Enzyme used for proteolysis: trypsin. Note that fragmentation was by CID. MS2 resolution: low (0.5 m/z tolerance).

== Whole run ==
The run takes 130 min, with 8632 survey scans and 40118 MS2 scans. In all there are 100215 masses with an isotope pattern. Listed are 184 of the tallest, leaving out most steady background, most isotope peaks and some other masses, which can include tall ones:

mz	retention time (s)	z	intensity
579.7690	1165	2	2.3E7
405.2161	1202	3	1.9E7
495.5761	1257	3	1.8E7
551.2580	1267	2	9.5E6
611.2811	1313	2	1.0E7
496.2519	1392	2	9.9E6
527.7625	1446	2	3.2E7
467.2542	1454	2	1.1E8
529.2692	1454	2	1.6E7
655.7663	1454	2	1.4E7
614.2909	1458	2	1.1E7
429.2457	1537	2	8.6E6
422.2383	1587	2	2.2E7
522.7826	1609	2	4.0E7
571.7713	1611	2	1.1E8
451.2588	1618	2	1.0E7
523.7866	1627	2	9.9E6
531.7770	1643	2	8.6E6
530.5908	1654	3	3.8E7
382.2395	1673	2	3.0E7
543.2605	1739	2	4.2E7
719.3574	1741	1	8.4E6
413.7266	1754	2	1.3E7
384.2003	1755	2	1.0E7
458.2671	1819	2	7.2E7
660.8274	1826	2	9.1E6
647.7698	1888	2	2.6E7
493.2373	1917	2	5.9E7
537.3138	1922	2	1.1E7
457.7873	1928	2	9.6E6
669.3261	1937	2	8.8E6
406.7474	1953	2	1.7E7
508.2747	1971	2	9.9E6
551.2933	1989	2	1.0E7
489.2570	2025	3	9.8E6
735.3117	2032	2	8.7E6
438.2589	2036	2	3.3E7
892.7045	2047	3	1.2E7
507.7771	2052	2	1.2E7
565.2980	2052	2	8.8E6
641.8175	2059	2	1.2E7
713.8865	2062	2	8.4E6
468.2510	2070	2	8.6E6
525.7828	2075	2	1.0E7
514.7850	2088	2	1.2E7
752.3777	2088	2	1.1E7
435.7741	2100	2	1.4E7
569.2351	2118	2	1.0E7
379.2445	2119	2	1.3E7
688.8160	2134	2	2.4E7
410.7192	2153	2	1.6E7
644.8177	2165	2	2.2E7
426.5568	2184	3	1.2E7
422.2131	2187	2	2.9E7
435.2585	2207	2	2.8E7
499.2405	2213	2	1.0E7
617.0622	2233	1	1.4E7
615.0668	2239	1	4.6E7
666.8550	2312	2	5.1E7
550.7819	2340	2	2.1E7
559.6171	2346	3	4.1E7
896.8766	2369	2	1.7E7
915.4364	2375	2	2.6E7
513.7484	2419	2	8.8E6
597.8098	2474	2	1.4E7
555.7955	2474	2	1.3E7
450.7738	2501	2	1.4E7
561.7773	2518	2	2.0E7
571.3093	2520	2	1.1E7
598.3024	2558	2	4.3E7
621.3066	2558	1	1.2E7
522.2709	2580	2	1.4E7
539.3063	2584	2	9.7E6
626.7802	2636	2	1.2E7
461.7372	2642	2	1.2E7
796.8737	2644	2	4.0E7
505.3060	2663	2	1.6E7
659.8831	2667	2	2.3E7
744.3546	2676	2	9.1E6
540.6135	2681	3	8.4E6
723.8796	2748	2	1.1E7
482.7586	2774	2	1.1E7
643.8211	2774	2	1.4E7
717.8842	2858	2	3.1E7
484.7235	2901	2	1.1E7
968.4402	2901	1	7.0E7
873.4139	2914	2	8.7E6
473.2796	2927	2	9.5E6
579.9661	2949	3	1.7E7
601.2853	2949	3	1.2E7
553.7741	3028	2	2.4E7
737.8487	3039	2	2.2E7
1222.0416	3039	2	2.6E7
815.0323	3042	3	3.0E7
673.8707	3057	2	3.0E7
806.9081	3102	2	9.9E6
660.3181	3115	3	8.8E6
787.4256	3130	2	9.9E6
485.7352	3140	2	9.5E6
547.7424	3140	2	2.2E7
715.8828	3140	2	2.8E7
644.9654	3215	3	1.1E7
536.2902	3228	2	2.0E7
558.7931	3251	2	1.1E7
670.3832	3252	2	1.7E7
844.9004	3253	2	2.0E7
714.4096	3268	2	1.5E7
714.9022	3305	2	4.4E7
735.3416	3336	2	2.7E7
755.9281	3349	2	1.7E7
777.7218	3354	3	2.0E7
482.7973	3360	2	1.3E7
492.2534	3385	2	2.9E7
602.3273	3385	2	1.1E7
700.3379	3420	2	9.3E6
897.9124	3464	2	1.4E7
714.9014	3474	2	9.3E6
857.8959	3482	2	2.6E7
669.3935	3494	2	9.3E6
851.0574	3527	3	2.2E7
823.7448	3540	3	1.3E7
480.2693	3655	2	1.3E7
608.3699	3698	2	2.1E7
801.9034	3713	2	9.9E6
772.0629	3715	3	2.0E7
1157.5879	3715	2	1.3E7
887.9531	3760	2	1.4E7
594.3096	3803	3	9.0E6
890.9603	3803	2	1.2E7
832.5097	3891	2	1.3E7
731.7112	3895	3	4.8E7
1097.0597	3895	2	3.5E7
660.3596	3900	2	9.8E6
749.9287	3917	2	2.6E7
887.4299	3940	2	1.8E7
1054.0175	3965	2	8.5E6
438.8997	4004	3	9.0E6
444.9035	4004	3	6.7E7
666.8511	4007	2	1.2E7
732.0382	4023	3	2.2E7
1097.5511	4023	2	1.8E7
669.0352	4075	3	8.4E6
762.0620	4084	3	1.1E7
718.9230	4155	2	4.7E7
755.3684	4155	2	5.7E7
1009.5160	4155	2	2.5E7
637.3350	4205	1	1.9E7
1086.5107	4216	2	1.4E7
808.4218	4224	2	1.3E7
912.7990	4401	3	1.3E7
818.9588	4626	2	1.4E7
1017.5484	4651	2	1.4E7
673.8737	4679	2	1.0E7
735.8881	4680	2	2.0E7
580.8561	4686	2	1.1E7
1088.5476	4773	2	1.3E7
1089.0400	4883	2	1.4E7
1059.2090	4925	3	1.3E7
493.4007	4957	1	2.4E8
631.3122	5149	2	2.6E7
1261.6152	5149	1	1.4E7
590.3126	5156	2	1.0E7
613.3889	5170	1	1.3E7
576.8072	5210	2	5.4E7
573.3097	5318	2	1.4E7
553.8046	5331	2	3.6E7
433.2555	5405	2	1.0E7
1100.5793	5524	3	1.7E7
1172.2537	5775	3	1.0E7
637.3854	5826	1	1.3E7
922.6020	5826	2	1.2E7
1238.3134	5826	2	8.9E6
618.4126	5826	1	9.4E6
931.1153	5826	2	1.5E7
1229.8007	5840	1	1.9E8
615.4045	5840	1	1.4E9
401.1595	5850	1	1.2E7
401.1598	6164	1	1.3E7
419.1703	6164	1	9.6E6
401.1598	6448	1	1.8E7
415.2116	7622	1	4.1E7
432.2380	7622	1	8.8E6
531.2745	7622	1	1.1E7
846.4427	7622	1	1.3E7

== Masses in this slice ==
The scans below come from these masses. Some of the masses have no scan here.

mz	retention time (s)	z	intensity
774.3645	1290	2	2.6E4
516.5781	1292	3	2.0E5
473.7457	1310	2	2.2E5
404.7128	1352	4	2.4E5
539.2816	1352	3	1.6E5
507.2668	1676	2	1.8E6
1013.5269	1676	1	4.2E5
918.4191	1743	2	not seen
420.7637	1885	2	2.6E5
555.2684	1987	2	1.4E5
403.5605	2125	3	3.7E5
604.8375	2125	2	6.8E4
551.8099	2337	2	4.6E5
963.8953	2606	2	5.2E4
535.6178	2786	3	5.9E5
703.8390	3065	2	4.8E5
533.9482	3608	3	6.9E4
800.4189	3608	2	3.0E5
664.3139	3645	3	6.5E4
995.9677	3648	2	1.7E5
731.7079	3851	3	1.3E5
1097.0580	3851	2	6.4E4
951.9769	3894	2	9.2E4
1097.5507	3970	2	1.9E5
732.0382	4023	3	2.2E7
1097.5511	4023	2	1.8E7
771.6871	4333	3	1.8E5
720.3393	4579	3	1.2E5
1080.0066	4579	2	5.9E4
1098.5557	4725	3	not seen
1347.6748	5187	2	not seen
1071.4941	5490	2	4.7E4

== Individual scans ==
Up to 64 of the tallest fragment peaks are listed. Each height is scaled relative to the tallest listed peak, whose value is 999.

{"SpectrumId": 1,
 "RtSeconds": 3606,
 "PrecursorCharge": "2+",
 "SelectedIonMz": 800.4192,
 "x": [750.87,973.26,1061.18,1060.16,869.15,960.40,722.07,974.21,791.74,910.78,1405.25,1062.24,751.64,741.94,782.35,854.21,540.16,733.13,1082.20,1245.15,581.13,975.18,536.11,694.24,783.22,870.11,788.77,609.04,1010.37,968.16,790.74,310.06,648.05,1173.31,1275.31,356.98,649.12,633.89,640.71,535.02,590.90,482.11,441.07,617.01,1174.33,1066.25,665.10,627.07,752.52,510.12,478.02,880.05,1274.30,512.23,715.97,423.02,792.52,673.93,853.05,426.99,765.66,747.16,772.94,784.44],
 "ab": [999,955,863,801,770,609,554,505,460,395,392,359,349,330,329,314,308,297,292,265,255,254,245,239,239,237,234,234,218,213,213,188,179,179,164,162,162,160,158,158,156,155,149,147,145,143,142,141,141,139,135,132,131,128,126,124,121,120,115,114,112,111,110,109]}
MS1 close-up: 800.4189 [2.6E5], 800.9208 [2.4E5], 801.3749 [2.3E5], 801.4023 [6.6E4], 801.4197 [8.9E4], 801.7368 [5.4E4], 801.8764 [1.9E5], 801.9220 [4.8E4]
Ranking:
1. VPETLSPEVLEQMK (prob. 99%)
Fragment annotation:
| m/z | ion |
|---|---|
| 750.87 | y13^2 |
| 973.26 | y8 |
| 1060.16 | y9 |
| 974.21 | y8 isotope |
| 540.16 | b5 |
| 609.04 | b6-H2O |
| 648.05 | y5 |
| 1173.31 | y10 |
| 535.02 | y4 |
| 1174.33 | y10 isotope |
| 627.07 | b6 |
| 1274.30 | y11 |
| 512.23 | a5 |
| 853.05 | b8 |
| 426.99 | b4 |
| 747.16 | y6 |

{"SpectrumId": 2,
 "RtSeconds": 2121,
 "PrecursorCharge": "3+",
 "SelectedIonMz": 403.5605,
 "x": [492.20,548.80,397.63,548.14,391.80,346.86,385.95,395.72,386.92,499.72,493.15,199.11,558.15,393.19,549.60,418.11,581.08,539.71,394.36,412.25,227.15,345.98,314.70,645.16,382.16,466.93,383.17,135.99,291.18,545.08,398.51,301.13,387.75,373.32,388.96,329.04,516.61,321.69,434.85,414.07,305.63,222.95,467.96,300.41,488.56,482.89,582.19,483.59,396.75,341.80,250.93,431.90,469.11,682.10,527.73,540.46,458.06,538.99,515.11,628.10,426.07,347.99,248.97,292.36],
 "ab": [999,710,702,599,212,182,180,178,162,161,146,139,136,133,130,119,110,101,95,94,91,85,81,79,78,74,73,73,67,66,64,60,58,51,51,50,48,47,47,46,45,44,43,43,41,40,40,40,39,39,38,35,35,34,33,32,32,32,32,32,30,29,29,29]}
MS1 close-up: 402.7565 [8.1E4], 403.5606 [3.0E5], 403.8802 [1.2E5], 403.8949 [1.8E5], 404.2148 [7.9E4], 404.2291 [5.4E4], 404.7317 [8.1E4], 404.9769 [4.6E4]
Ranking:
1. IYHLTYATVK (prob. 98%)
Fragment annotation:
| m/z | ion |
|---|---|
| 397.63 | precursor-H2O^3 |
| 548.14 | y9^2 |
| 346.86 | y3 |
| 385.95 | a3 |
| 418.11 | y4 |
| 581.08 | y5 |
| 314.70 | b5^2 |
| 135.99 | immonium Y |
| 414.07 | b3 |
| 582.19 | y5 isotope |
| 682.10 | y6 |
| 628.10 | b5 |
| 248.97 | a2 |

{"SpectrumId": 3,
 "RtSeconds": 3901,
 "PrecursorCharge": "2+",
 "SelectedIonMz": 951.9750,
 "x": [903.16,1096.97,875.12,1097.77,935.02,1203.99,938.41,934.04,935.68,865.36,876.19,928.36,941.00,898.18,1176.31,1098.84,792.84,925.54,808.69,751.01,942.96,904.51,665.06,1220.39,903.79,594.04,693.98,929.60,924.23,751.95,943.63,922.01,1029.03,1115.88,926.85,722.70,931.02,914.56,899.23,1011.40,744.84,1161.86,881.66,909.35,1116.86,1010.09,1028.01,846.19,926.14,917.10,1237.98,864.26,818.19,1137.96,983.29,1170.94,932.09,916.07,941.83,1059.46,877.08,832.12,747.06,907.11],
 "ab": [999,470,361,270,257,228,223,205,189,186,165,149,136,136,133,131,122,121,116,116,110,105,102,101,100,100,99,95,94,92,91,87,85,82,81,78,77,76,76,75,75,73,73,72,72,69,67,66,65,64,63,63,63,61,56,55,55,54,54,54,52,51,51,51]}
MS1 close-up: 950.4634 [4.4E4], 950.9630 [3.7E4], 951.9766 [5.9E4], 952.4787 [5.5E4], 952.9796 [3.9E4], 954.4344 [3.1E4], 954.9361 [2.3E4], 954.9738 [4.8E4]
Ranking:
1. SSGGLGGPGGPGFPLAFGQSR (prob. 90%)
Fragment annotation:
| m/z | ion |
|---|---|
| 875.12 | y8 |
| 876.19 | y8 isotope |
| 1176.31 | y11 |
| 942.96 | precursor-H2O^2 |
| 665.06 | y6 |
| 1220.39 | b15-H2O |
| 594.04 | y5 |
| 722.70 | y15^2 |
| 1010.09 | b13-H2O |

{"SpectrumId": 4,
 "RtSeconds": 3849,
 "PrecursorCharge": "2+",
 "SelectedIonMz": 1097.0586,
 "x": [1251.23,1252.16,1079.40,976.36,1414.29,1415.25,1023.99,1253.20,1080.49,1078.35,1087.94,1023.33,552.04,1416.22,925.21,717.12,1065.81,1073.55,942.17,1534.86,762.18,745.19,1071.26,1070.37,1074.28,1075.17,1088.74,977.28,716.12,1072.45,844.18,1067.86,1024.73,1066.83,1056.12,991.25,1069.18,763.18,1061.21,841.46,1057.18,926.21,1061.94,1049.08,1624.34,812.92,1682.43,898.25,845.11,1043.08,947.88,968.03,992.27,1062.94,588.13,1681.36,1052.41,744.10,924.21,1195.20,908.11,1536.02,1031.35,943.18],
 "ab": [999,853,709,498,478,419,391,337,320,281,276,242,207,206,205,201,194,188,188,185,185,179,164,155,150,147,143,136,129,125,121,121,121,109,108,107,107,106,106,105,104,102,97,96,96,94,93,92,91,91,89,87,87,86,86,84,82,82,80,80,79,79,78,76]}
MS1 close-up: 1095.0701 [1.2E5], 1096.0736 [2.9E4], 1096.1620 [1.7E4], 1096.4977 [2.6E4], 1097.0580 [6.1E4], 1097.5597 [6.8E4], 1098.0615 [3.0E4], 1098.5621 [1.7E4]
Ranking:
1. QIGVNGPIYPYFQQGQLDR (prob. 99%)
Fragment annotation:
| m/z | ion |
|---|---|
| 1251.23 | y10 |
| 1252.16 | y10 isotope |
| 976.36 | y17^2 |
| 1414.29 | y11 |
| 1415.25 | y11 isotope |
| 1023.99 | y18-H2O^2 |
| 1087.94 | precursor-H2O^2 |
| 552.04 | b6-NH3 |
| 925.21 | b9-NH3 |
| 942.17 | b9 |
| 762.18 | b8-NH3 |
| 716.12 | y6 |
| 844.18 | y7 |
| 991.25 | y8 |
| 763.18 | b8-NH3 isotope |
| 841.46 | y14^2 |
| 926.21 | b9-NH3 isotope |
| 1624.34 | y13 |
| 812.92 | y13^2 |
| 1682.43 | y14 isotope |
| 898.25 | y15^2 |
| 947.88 | y16^2 |
| 588.13 | y5 |
| 1681.36 | y14 |
| 924.21 | b9-H2O |
| 943.18 | b9 isotope |

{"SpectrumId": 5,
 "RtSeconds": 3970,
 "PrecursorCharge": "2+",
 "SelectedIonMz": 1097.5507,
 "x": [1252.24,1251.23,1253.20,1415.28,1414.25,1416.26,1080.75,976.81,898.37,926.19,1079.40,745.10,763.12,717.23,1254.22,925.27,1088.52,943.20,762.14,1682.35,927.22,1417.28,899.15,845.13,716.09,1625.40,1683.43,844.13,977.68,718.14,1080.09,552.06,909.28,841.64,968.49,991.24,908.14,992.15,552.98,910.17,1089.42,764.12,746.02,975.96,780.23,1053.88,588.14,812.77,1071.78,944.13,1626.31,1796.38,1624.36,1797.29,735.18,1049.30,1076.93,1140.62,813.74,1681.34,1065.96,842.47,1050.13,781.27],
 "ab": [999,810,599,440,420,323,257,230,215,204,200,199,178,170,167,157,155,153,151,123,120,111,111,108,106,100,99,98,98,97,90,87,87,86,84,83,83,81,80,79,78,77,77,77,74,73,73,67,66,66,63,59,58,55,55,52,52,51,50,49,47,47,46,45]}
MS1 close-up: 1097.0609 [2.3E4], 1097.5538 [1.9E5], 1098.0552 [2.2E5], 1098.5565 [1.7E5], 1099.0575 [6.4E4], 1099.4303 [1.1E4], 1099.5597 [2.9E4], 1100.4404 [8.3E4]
Compared with scan 4, the neutral mass is about 0.98 Da heavier. Shared peaks include scan 4's y7, y8, y10, y11, y13, y13^2, y14^2 and y17^2.
Ranking:
1. QIGVN(deam)GPIYPYFQQGQLDR (prob. 75%)
2. Q(deam)IGVNGPIYPYFQQGQLDR (prob. 10%)
3. something else (prob. 15%)
Fragment annotation for the first candidate:
| m/z | ion |
|---|---|
| 1251.23 | y10 |
| 1415.28 | y11 isotope |
| 1414.25 | y11 |
| 976.81 | y17^2 |
| 926.19 | b9-NH3 |
| 763.12 | b8-NH3 |
| 925.27 | b9-H2O |
| 1088.52 | precursor-H2O^2 |
| 943.20 | b9 |
| 762.14 | b8-H2O |
| 927.22 | b9-NH3 isotope |
| 716.09 | y6 |
| 844.13 | y7 |
| 552.06 | b6-H2O |
| 841.64 | y14^2 |
| 991.24 | y8 |
| 780.23 | b8 |
| 588.14 | y5 |
| 812.77 | y13^2 |
| 944.13 | b9 isotope |
| 1624.36 | y13 |
| 781.27 | b8 isotope |

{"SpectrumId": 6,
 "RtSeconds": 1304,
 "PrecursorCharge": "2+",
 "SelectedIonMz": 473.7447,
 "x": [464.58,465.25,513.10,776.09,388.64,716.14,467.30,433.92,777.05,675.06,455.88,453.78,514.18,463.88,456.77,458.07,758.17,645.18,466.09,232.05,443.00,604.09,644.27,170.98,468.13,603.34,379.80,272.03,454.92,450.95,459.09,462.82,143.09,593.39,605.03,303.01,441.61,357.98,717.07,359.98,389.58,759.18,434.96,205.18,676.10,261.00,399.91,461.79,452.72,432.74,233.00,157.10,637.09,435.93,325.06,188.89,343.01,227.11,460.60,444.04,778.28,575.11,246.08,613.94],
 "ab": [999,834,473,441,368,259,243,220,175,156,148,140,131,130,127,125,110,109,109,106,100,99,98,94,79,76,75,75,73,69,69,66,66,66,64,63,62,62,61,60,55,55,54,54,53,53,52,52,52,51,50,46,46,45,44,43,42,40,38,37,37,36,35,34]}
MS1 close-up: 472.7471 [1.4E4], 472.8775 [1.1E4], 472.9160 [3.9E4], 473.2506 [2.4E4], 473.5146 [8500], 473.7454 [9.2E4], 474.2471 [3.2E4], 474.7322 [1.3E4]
Ranking: not identified

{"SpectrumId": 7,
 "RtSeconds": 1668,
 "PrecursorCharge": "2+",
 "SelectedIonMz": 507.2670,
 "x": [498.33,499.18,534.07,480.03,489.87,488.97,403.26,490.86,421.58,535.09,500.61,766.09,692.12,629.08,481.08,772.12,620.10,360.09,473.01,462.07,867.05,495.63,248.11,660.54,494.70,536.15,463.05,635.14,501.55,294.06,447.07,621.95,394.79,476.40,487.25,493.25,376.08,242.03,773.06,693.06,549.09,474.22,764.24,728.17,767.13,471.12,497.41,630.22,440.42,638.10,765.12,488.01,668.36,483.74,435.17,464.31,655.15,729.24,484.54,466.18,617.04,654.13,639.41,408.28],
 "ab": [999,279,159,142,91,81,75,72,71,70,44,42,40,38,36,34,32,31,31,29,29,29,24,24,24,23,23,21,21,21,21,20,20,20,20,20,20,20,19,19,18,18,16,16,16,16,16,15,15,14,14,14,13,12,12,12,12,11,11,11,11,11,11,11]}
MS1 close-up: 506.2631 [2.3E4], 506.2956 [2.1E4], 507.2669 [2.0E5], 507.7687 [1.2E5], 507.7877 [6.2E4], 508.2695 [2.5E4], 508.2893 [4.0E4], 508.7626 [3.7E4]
Ranking:
1. (pyro)-QPLGTSAQTK (prob. 99%)
Fragment annotation:
| m/z | ion |
|---|---|
| 498.33 | precursor-H2O^2 |
| 534.07 | y5 |
| 480.03 | b5 |
| 535.09 | y5 isotope |
| 766.09 | b8 |
| 692.12 | y7 |
| 481.08 | b5 isotope |
| 620.10 | b7-H2O |
| 462.07 | b5-H2O |
| 248.11 | y2 |
| 635.14 | y6 |
| 294.06 | a3 |
| 447.07 | y4 |
| 693.06 | y7 isotope |
| 767.13 | b8 isotope |

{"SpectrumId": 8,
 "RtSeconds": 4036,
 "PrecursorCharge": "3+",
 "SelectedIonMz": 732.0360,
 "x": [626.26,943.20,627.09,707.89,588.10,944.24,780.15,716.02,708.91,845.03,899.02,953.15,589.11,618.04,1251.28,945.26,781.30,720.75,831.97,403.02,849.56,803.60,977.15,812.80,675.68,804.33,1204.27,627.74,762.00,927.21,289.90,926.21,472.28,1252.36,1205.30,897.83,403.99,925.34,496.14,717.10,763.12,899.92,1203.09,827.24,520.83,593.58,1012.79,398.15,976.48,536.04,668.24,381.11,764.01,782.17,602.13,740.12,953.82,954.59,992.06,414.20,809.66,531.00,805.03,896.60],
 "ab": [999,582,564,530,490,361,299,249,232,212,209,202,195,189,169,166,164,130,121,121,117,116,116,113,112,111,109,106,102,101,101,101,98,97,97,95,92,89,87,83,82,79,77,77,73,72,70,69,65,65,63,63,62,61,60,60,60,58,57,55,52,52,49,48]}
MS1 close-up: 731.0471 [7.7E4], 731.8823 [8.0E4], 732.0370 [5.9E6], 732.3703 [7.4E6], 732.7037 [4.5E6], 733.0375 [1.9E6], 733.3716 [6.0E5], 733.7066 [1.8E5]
Compared with scan 4, this peptide measures about 0.98 Da heavier. The peaks in common include scan 4's y5, y6, y10 and y13^2.
Ranking:
1. QIGVN(deam)GPIYPYFQQGQLDR (prob. 95%)
Fragment annotation:
| m/z | ion |
|---|---|
| 626.26 | y10^2 |
| 943.20 | b9 |
| 707.89 | y11^2 |
| 588.10 | y5 |
| 944.24 | b9 isotope |
| 780.15 | b8 |
| 716.02 | y6 |
| 899.02 | y15^2 |
| 953.15 | b17^2 |
| 589.11 | y5 isotope |
| 1251.28 | y10 |
| 781.30 | b8 isotope |
| 403.02 | y3 |
| 803.60 | b14^2 or y13-H2O^2 |
| 977.15 | y17^2 |
| 812.80 | y13^2 |
| 675.68 | b12^2 |
| 289.90 | y2 |
| 926.21 | b9-NH3 |
| 472.28 | b9^2 |
| 1252.36 | y10 isotope |
| 717.10 | y6 isotope |
| 827.24 | y7-NH3 |
| 520.83 | b10^2 |
| 602.13 | b11^2 |
| 740.12 | b13^2 |
| 531.00 | y4 |

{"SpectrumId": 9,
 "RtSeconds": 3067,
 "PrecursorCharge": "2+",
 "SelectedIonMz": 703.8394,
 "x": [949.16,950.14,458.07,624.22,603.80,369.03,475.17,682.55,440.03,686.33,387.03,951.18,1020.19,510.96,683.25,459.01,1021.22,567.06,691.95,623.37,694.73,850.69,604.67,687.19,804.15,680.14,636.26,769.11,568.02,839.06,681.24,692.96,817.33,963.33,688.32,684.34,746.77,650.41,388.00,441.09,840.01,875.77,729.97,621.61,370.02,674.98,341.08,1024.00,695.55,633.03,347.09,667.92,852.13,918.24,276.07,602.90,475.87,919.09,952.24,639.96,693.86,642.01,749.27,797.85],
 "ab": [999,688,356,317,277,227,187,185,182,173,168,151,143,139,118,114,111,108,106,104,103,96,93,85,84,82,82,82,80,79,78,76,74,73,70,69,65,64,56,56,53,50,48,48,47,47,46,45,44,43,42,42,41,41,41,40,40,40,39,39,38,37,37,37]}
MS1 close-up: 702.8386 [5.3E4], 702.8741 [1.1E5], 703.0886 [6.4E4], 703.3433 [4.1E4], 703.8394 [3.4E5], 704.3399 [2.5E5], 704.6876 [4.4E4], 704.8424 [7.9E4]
Ranking:
1. EAWAPGDLGYATR (prob. 99%)
Fragment annotation:
| m/z | ion |
|---|---|
| 949.16 | y9 |
| 950.14 | y9 isotope |
| 458.07 | b4 |
| 603.80 | y11^2 |
| 369.03 | b3-H2O |
| 475.17 | y9^2 |
| 440.03 | b4-H2O |
| 387.03 | b3 |
| 1020.19 | y10 |
| 459.01 | b4 isotope |
| 1021.22 | y10 isotope |
| 567.06 | y5 |
| 694.73 | precursor-H2O^2 |
| 680.14 | y6 |
| 388.00 | b3 isotope |
| 441.09 | b4-H2O isotope |
| 370.02 | b3-H2O isotope |
| 347.09 | y3 |
| 852.13 | y8 |
| 276.07 | y2 |

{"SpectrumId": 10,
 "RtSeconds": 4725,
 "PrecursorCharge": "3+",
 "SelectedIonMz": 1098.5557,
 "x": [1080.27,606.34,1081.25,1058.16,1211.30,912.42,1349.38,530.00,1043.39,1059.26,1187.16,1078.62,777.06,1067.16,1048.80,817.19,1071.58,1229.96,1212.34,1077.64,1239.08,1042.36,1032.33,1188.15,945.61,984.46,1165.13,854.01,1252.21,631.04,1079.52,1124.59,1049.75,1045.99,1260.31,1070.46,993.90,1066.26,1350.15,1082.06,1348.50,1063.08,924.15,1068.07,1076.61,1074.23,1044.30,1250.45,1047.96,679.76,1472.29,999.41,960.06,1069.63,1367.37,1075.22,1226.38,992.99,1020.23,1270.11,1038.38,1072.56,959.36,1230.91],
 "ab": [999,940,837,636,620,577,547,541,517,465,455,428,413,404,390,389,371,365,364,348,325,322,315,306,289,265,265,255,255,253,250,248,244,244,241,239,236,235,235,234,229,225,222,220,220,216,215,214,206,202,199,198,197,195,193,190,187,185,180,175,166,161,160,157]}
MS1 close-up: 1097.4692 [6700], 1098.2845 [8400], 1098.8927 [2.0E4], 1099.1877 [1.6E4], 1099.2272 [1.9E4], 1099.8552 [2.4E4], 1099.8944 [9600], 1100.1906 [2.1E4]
Ranking:
1. LINEPVEGEGNLLSQLASAM(ox)PPTVSVTPEER (prob. 90%)
Fragment annotation:
| m/z | ion |
|---|---|
| 606.34 | y11^2 |
| 1211.30 | y11 |
| 530.00 | y4 |
| 817.19 | y7 |
| 1071.58 | y20^2 |
| 1229.96 | b24-H2O^2 |
| 1212.34 | y11 isotope |
| 1239.08 | b24^2 |
| 1042.36 | b20^2 |
| 854.01 | b16^2 |
| 631.04 | y5 |
| 1250.45 | y24^2 |
| 679.76 | y12^2 |
| 999.41 | y9-H2O |
| 1020.23 | b10-H2O |
| 1038.38 | b10 |
| 959.36 | b19-H2O^2 |

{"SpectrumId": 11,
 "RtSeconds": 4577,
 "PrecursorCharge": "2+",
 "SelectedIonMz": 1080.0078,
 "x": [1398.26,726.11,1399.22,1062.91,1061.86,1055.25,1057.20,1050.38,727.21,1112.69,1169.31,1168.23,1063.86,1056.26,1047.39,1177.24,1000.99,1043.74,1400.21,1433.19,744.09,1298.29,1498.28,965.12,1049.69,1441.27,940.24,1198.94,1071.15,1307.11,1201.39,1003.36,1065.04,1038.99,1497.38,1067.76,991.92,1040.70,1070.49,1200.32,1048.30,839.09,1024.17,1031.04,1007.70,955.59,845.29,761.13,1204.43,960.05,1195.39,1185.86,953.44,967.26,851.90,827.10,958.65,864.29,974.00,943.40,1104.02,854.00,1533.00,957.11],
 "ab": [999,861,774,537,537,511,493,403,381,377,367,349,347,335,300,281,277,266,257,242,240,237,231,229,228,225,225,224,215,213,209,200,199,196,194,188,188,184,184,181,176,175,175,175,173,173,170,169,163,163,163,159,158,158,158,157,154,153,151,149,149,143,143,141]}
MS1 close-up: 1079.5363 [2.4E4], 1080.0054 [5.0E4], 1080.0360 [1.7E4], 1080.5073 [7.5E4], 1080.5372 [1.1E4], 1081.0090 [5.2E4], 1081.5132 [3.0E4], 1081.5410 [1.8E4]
Ranking:
1. QAFDEAVTELDTLGEETYK (prob. 90%)
Fragment annotation:
| m/z | ion |
|---|---|
| 1398.26 | y12 |
| 726.11 | y6 |
| 1399.22 | y12 isotope |
| 1055.25 | y9 |
| 727.21 | y6 isotope |
| 1168.23 | y10 |
| 1056.26 | y9 isotope |
| 744.09 | b7-NH3 |
| 940.24 | y8 |
| 1497.38 | y13 |
| 839.09 | y7 |
| 761.13 | b7 |

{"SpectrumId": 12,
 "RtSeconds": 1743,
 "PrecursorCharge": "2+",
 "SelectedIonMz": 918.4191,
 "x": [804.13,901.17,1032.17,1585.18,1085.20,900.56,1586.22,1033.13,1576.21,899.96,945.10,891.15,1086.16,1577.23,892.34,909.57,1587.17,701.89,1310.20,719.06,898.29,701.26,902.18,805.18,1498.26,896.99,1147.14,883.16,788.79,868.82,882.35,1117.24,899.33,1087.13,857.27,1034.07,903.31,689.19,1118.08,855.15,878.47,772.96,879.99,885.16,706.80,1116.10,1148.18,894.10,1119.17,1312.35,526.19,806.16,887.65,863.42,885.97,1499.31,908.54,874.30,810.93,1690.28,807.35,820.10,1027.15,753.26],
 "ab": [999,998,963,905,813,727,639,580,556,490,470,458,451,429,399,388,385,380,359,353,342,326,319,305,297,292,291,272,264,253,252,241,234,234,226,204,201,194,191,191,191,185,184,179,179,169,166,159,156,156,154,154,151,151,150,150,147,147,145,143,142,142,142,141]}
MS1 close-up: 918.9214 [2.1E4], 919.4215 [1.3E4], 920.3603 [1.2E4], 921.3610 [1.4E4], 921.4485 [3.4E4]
Ranking:
1. HLSSTYDSPETQDDIK (prob. 99%)
Fragment annotation:
| m/z | ion |
|---|---|
| 804.13 | b7 |
| 1032.17 | y9 |
| 1033.13 | y9 isotope |
| 1576.21 | b14 |
| 945.10 | y8 |
| 891.15 | b8 |
| 1577.23 | b14 isotope |
| 1310.20 | y11 |
| 719.06 | y6 |
| 805.18 | b7 isotope |
| 1498.26 | y13 |
| 1147.14 | y10 |
| 788.79 | b14^2 |
| 1117.24 | b10 |
| 689.19 | b6 |
| 1118.08 | b10 isotope |
| 1148.18 | y10 isotope |
| 526.19 | b5 |
| 1499.31 | y13 isotope |

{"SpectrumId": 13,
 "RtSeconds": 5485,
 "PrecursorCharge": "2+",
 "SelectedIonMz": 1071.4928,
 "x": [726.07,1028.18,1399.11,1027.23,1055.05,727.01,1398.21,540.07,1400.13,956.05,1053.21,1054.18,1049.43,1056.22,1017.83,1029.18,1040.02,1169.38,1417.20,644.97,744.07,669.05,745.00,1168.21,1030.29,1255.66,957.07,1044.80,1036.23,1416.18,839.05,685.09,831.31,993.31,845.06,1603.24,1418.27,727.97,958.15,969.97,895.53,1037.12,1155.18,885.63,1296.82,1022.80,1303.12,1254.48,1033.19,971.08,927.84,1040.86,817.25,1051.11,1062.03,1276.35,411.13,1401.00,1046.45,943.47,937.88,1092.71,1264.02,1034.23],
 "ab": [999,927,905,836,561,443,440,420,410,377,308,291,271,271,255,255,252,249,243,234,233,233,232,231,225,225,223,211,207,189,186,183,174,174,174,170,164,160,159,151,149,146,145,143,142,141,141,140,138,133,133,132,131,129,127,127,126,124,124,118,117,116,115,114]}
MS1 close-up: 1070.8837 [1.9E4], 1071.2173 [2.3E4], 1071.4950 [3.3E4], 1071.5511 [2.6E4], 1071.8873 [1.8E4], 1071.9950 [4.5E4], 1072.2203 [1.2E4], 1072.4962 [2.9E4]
Against scan 11, this peptide measures about 17.03 Da lighter. Recurring here: that scan's y6, y7 and y10. Moved by the same mass: scan 11's b7 to 744.07.
Ranking:
1. (pyro)-QAFDEAVTELDTLGEETYK (prob. 99%)
Fragment annotation:
| m/z | ion |
|---|---|
| 726.07 | y6 |
| 727.01 | y6 isotope |
| 540.07 | y4 |
| 644.97 | b6 |
| 744.07 | b7 |
| 669.05 | y5 |
| 1168.21 | y10 |
| 839.05 | y7 |
| 845.06 | b8 |
| 411.13 | y3 |

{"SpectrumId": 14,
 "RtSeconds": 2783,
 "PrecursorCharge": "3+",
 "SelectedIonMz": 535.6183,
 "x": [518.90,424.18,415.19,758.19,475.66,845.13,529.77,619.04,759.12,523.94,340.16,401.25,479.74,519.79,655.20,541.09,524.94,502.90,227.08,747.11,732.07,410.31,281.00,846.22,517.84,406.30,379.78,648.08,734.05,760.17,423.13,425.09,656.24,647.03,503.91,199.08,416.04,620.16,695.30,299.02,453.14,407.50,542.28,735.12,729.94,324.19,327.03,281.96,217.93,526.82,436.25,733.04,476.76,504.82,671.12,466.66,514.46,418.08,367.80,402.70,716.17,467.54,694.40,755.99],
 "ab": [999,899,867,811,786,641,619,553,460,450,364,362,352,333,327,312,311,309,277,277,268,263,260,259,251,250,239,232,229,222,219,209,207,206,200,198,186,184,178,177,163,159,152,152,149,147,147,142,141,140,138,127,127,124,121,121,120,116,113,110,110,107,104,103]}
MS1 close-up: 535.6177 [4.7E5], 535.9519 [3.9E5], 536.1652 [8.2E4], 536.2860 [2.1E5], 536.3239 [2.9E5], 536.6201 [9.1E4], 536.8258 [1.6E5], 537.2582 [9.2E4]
Ranking:
1. M(ox)KELESICNPIIAK (prob. 50%)
2. M(ox)KELESLCNPIIAK (prob. 50%)
Fragment annotation for the first candidate:
| m/z | ion |
|---|---|
| 424.18 | b7^2 |
| 758.19 | y7 |
| 475.66 | b8^2 |
| 529.77 | precursor-H2O^3 |
| 759.12 | y7 isotope |
| 479.74 | y9^2 |
| 655.20 | y6 |
| 541.09 | y5 |
| 379.78 | y7^2 |
| 734.05 | b6 |
| 647.03 | b5 |
| 542.28 | y5 isotope |
| 324.19 | b5^2 |
| 217.93 | y2 |
| 436.25 | y8^2 |
| 716.17 | b6-H2O |
| 694.40 | b12^2 |

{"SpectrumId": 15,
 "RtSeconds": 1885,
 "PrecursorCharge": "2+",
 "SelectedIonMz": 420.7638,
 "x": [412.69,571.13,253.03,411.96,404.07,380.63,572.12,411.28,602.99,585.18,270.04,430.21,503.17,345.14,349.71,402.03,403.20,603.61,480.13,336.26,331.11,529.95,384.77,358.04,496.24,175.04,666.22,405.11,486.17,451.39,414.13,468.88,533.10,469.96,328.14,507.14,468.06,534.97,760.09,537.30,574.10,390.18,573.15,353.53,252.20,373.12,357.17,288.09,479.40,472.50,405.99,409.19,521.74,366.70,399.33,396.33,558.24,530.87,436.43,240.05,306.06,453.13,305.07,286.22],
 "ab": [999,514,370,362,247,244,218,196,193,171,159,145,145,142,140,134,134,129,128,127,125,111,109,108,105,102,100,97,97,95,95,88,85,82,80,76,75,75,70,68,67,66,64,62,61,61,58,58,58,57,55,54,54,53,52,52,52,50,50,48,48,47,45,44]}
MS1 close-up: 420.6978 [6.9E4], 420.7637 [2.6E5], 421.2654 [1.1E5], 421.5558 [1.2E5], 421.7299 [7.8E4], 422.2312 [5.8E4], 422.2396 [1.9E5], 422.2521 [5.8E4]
Ranking: unknown

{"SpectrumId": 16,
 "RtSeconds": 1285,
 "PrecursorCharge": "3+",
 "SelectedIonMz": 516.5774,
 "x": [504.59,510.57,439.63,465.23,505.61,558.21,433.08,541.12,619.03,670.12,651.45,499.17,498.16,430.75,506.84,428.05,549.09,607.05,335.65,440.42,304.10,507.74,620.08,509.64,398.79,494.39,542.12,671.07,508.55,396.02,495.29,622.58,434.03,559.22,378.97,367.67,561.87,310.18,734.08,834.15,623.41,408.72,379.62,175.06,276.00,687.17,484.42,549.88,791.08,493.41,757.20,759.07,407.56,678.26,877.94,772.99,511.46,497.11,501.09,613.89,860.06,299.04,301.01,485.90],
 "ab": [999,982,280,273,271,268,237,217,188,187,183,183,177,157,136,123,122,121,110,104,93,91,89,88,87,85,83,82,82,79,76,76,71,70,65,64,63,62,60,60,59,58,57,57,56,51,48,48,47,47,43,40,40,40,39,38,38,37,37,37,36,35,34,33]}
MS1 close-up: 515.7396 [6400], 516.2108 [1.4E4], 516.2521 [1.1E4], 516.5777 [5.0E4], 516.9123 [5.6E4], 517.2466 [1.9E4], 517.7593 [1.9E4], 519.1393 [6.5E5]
Ranking:
1. KAVEIESGDGEEER (prob. 99%)
Fragment annotation:
| m/z | ion |
|---|---|
| 504.59 | y9^2 |
| 510.57 | precursor-H2O^3 |
| 439.63 | y8^2 |
| 465.23 | b9^2 |
| 558.21 | b11^2 |
| 433.08 | y3 |
| 541.12 | b5 |
| 619.03 | y5 |
| 670.12 | b6 |
| 428.05 | b4 |
| 549.09 | b11-H2O^2 |
| 335.65 | b6^2 |
| 304.10 | y2 |
| 620.08 | y5 isotope |
| 542.12 | b5 isotope |
| 671.07 | b6 isotope |
| 396.02 | y7^2 |
| 622.58 | b12^2 |
| 434.03 | y3 isotope |
| 734.08 | y6 |
| 175.06 | y1 |
| 687.17 | b13^2 |
| 791.08 | y7 |
| 757.20 | b7 |
| 407.56 | b8^2 |
| 299.04 | b3 |

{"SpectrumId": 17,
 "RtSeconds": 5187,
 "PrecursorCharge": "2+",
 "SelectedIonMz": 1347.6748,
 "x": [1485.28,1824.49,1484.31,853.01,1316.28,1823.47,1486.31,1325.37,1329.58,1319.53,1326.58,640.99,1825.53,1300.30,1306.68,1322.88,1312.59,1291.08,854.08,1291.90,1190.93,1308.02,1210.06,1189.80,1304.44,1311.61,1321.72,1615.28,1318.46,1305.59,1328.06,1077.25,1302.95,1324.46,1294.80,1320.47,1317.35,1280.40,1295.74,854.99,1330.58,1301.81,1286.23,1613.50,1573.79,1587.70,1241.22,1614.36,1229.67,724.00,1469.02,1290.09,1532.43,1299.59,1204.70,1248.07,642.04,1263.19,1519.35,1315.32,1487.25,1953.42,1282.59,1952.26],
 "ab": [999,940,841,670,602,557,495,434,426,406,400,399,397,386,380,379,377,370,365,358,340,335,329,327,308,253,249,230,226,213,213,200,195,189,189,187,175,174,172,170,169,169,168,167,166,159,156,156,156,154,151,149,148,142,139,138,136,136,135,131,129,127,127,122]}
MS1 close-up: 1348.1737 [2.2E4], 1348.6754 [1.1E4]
Ranking:
1. (ac)-ASDPEVTEPLEPTVQNILDQESLK (prob. 60%)
2. LPQEPHASPSPC(cam)SPRRGTPPPLC(cam)R (prob. 10%)
3. something else (prob. 30%)
Fragment annotation for the first candidate:
| m/z | ion |
|---|---|
| 1484.31 | y13 |
| 853.01 | b8-H2O |
| 640.99 | b6 |
| 1291.08 | y23^2 |
| 854.08 | b8-H2O isotope |
| 1189.80 | y21^2 |
| 1286.23 | y11 |
| 1613.50 | y14 |
| 1614.36 | y14 isotope |
| 724.00 | b7-H2O |
| 642.04 | b6 isotope |

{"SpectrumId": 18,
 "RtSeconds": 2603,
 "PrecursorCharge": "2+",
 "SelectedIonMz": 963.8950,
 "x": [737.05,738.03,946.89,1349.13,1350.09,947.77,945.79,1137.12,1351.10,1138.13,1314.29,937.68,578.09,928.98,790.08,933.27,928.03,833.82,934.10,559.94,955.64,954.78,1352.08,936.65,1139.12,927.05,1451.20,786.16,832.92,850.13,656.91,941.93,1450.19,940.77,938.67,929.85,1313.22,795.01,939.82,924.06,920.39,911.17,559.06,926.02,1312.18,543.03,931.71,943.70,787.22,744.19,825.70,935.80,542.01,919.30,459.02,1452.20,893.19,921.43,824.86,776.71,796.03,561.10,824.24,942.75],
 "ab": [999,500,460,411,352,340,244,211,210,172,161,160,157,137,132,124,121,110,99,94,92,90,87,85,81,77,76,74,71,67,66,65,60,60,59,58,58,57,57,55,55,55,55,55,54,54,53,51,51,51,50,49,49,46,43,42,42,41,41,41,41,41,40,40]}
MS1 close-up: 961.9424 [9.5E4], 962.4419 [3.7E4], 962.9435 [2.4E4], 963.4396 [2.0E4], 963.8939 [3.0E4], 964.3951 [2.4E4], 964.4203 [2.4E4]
Ranking:
1. TC(cam)SQTPDPNMC(cam)ESMLR (prob. 90%)
Fragment annotation:
| m/z | ion |
|---|---|
| 1349.13 | y11 |
| 1350.09 | y11 isotope |
| 1137.12 | y9 |
| 1138.13 | y9 isotope |
| 578.09 | b5 |
| 790.08 | b7 |
| 559.94 | b5-H2O |
| 955.64 | precursor-NH3^2 |
| 954.78 | precursor-H2O^2 |
| 656.91 | b6-H2O |
| 795.01 | y6 |
| 926.02 | y7 |
| 459.02 | b4-H2O |

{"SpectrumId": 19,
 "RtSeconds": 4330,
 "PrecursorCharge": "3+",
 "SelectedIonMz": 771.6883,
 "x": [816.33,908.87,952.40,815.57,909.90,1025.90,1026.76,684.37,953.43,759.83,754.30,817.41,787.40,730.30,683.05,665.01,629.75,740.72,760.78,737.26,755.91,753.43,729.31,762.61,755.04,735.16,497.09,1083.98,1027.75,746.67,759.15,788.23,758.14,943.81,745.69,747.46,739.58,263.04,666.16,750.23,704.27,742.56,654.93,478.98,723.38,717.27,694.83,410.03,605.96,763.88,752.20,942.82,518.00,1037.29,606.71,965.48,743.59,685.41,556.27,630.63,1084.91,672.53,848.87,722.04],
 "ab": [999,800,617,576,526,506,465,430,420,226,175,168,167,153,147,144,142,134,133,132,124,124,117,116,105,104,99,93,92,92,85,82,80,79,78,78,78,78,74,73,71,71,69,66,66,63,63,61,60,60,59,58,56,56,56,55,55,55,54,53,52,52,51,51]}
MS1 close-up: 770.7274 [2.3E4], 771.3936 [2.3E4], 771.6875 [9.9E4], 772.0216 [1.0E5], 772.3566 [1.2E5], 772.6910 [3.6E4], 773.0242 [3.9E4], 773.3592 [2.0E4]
Ranking:
1. FDFSWGDAEFHQETLENLK (prob. 99%)
Fragment annotation:
| m/z | ion |
|---|---|
| 816.33 | y14^2 |
| 908.87 | y15^2 |
| 952.40 | y16^2 |
| 1025.90 | y17^2 |
| 684.37 | y17^3 |
| 787.40 | y13^2 |
| 730.30 | y12^2 |
| 683.05 | b5 |
| 629.75 | y10^2 |
| 497.09 | b4 |
| 1083.98 | b18^2 or y18^2 |
| 263.04 | b2 |
| 410.03 | b3 |
| 556.27 | y9^2 |

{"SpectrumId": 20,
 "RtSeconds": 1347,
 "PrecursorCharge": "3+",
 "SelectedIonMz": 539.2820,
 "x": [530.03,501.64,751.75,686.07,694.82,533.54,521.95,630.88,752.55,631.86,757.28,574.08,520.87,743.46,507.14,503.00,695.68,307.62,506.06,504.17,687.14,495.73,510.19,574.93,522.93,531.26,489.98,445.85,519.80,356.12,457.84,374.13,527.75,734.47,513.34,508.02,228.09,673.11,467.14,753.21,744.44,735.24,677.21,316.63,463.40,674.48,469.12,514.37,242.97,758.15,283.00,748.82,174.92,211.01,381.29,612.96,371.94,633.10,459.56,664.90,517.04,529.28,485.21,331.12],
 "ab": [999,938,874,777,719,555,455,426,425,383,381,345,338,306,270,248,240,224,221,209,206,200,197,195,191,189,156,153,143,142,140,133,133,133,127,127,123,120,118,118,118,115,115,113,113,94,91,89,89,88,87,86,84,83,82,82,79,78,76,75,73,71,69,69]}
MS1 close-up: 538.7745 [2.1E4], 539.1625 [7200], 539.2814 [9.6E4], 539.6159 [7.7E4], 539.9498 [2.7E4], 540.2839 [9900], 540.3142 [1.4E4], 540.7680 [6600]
Ranking:
1. INQLKEEEEEAKR (prob. 99%)
Fragment annotation:
| m/z | ion |
|---|---|
| 751.75 | y12^2 |
| 694.82 | y11^2 |
| 533.54 | precursor-H2O^3 |
| 630.88 | y10^2 |
| 574.08 | y9^2 |
| 510.19 | y8^2 |
| 445.85 | y7^2 |
| 356.12 | b3 |
| 374.13 | y3 |
| 228.09 | b2 |
| 174.92 | y1 |
| 381.29 | y6^2 |
| 485.21 | y4-H2O |

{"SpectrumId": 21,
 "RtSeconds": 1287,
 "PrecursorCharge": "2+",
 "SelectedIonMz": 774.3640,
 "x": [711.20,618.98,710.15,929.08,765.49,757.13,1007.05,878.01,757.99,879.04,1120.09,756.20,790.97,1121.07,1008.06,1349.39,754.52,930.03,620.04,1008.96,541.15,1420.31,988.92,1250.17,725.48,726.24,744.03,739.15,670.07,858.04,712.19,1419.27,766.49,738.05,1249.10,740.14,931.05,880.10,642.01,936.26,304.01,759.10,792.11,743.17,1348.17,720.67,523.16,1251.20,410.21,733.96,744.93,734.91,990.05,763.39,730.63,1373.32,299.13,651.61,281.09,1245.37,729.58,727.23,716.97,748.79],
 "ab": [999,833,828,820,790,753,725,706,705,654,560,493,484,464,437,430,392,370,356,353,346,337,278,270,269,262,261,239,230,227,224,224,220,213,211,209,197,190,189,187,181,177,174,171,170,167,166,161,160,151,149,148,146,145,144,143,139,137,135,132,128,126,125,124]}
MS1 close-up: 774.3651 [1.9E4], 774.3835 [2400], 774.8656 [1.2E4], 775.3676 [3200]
The same neutral mass as scan 16, at another charge and at about the same time. Shared peaks include scan 16's b5, b6, b7, y2, y5, y6 and y7.
Ranking:
1. KAVEIESGDGEEER (prob. 99%)
Fragment annotation:
| m/z | ion |
|---|---|
| 618.98 | y5 |
| 710.15 | y13^2 |
| 929.08 | b9 |
| 765.49 | precursor-H2O^2 |
| 757.13 | b7 |
| 1007.05 | y9 |
| 878.01 | y8 |
| 1120.09 | y10 |
| 790.97 | y7 |
| 1121.07 | y10 isotope |
| 1008.06 | y9 isotope |
| 930.03 | b9 isotope |
| 620.04 | y5 isotope |
| 541.15 | b5 |
| 739.15 | b7-H2O |
| 670.07 | b6 |
| 1419.27 | y13 |
| 1249.10 | y11 |
| 642.01 | a6 |
| 304.01 | y2 |
| 792.11 | y7 isotope |
| 1348.17 | y12 |
| 523.16 | b5-H2O |
| 733.96 | y6 |
| 1373.32 | b13 |
| 716.97 | y6-NH3 |

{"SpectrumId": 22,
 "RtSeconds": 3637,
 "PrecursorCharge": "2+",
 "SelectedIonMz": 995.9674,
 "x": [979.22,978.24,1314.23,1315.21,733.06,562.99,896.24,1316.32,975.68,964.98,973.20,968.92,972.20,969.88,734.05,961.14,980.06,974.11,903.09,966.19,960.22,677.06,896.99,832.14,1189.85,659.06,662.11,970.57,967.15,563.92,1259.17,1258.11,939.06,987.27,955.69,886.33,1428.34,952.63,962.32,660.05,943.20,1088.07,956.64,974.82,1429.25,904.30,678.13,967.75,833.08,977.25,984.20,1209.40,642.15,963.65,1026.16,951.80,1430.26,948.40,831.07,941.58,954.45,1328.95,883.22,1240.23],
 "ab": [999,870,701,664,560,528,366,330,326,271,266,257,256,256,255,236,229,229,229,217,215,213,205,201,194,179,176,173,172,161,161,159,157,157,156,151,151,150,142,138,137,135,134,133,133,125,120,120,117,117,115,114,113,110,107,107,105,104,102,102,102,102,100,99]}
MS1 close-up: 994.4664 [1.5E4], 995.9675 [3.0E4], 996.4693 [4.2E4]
Ranking:
1. AQFGSWPENAAVAVSEDGR (prob. 99%)
Fragment annotation:
| m/z | ion |
|---|---|
| 1314.23 | y13 |
| 1315.21 | y13 isotope |
| 733.06 | y7 |
| 562.99 | y5 |
| 896.24 | y17^2 |
| 734.05 | y7 isotope |
| 903.09 | b8 or y9 |
| 960.22 | y18^2 |
| 677.06 | b6 |
| 832.14 | y8 |
| 659.06 | b6-H2O |
| 662.11 | y6 |
| 563.92 | y5 isotope |
| 1428.34 | b14 |
| 1429.25 | b14 isotope |
| 678.13 | b6 isotope |
| 833.08 | y8 isotope |
| 1240.23 | b12-H2O |

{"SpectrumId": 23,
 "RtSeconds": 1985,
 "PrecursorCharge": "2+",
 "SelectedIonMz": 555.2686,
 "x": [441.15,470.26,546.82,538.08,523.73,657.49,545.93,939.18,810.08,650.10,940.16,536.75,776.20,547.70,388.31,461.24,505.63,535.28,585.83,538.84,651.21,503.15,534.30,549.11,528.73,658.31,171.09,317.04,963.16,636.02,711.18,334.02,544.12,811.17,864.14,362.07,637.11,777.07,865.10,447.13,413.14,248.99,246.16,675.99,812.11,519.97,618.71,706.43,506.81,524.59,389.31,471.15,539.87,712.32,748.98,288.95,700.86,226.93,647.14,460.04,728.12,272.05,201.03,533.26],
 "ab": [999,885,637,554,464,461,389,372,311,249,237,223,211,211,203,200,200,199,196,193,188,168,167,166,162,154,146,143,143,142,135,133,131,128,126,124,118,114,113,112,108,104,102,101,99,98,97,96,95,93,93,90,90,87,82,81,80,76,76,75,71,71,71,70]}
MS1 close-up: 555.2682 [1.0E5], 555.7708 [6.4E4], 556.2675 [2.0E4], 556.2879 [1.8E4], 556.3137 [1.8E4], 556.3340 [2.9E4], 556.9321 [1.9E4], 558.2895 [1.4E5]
Ranking:
1. VAEC(cam)FDAAVK (prob. 99%)
Fragment annotation:
| m/z | ion |
|---|---|
| 470.26 | y8^2 |
| 545.93 | precursor-H2O^2 |
| 939.18 | y8 |
| 810.08 | y7 |
| 650.10 | y6 |
| 940.16 | y8 isotope |
| 505.63 | y9^2 |
| 503.15 | y5 |
| 171.09 | b2 |
| 317.04 | y3 |
| 963.16 | b9 |
| 811.17 | y7 isotope |
| 864.14 | b8 |
| 246.16 | y2 |
| 460.04 | b4 |
| 272.05 | a3 |

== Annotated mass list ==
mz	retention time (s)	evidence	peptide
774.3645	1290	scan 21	KAVEIESGDGEEER
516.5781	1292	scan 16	KAVEIESGDGEEER
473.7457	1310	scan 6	no label
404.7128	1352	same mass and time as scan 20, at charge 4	INQLKEEEEEAKR
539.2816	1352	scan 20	INQLKEEEEEAKR
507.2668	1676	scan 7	(pyro)-QPLGTSAQTK
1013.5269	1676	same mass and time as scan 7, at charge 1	(pyro)-QPLGTSAQTK
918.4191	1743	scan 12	HLSSTYDSPETQDDIK
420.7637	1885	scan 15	no label
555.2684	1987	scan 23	VAEC(cam)FDAAVK
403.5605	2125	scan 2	IYHLTYATVK
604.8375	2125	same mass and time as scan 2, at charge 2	IYHLTYATVK
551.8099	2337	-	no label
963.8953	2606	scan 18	TC(cam)SQTPDPNMC(cam)ESMLR
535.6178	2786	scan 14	M(ox)KELESICNPIIAK (I or L uncertain)
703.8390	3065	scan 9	EAWAPGDLGYATR
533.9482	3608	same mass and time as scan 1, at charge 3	VPETLSPEVLEQMK
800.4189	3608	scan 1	VPETLSPEVLEQMK
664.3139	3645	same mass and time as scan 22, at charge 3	AQFGSWPENAAVAVSEDGR
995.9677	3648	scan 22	AQFGSWPENAAVAVSEDGR
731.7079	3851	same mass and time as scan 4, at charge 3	QIGVNGPIYPYFQQGQLDR
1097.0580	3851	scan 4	QIGVNGPIYPYFQQGQLDR
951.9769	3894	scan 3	SSGGLGGPGGPGFPLAFGQSR
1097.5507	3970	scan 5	QIGVN(deam)GPIYPYFQQGQLDR (uncertain)
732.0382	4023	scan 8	QIGVN(deam)GPIYPYFQQGQLDR
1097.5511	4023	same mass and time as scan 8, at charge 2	QIGVN(deam)GPIYPYFQQGQLDR
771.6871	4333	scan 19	FDFSWGDAEFHQETLENLK
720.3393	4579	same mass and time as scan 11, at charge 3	QAFDEAVTELDTLGEETYK
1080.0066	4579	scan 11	QAFDEAVTELDTLGEETYK
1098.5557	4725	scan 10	LINEPVEGEGNLLSQLASAM(ox)PPTVSVTPEER
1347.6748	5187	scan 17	(ac)-ASDPEVTEPLEPTVQNILDQESLK (uncertain)
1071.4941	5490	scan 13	(pyro)-QAFDEAVTELDTLGEETYK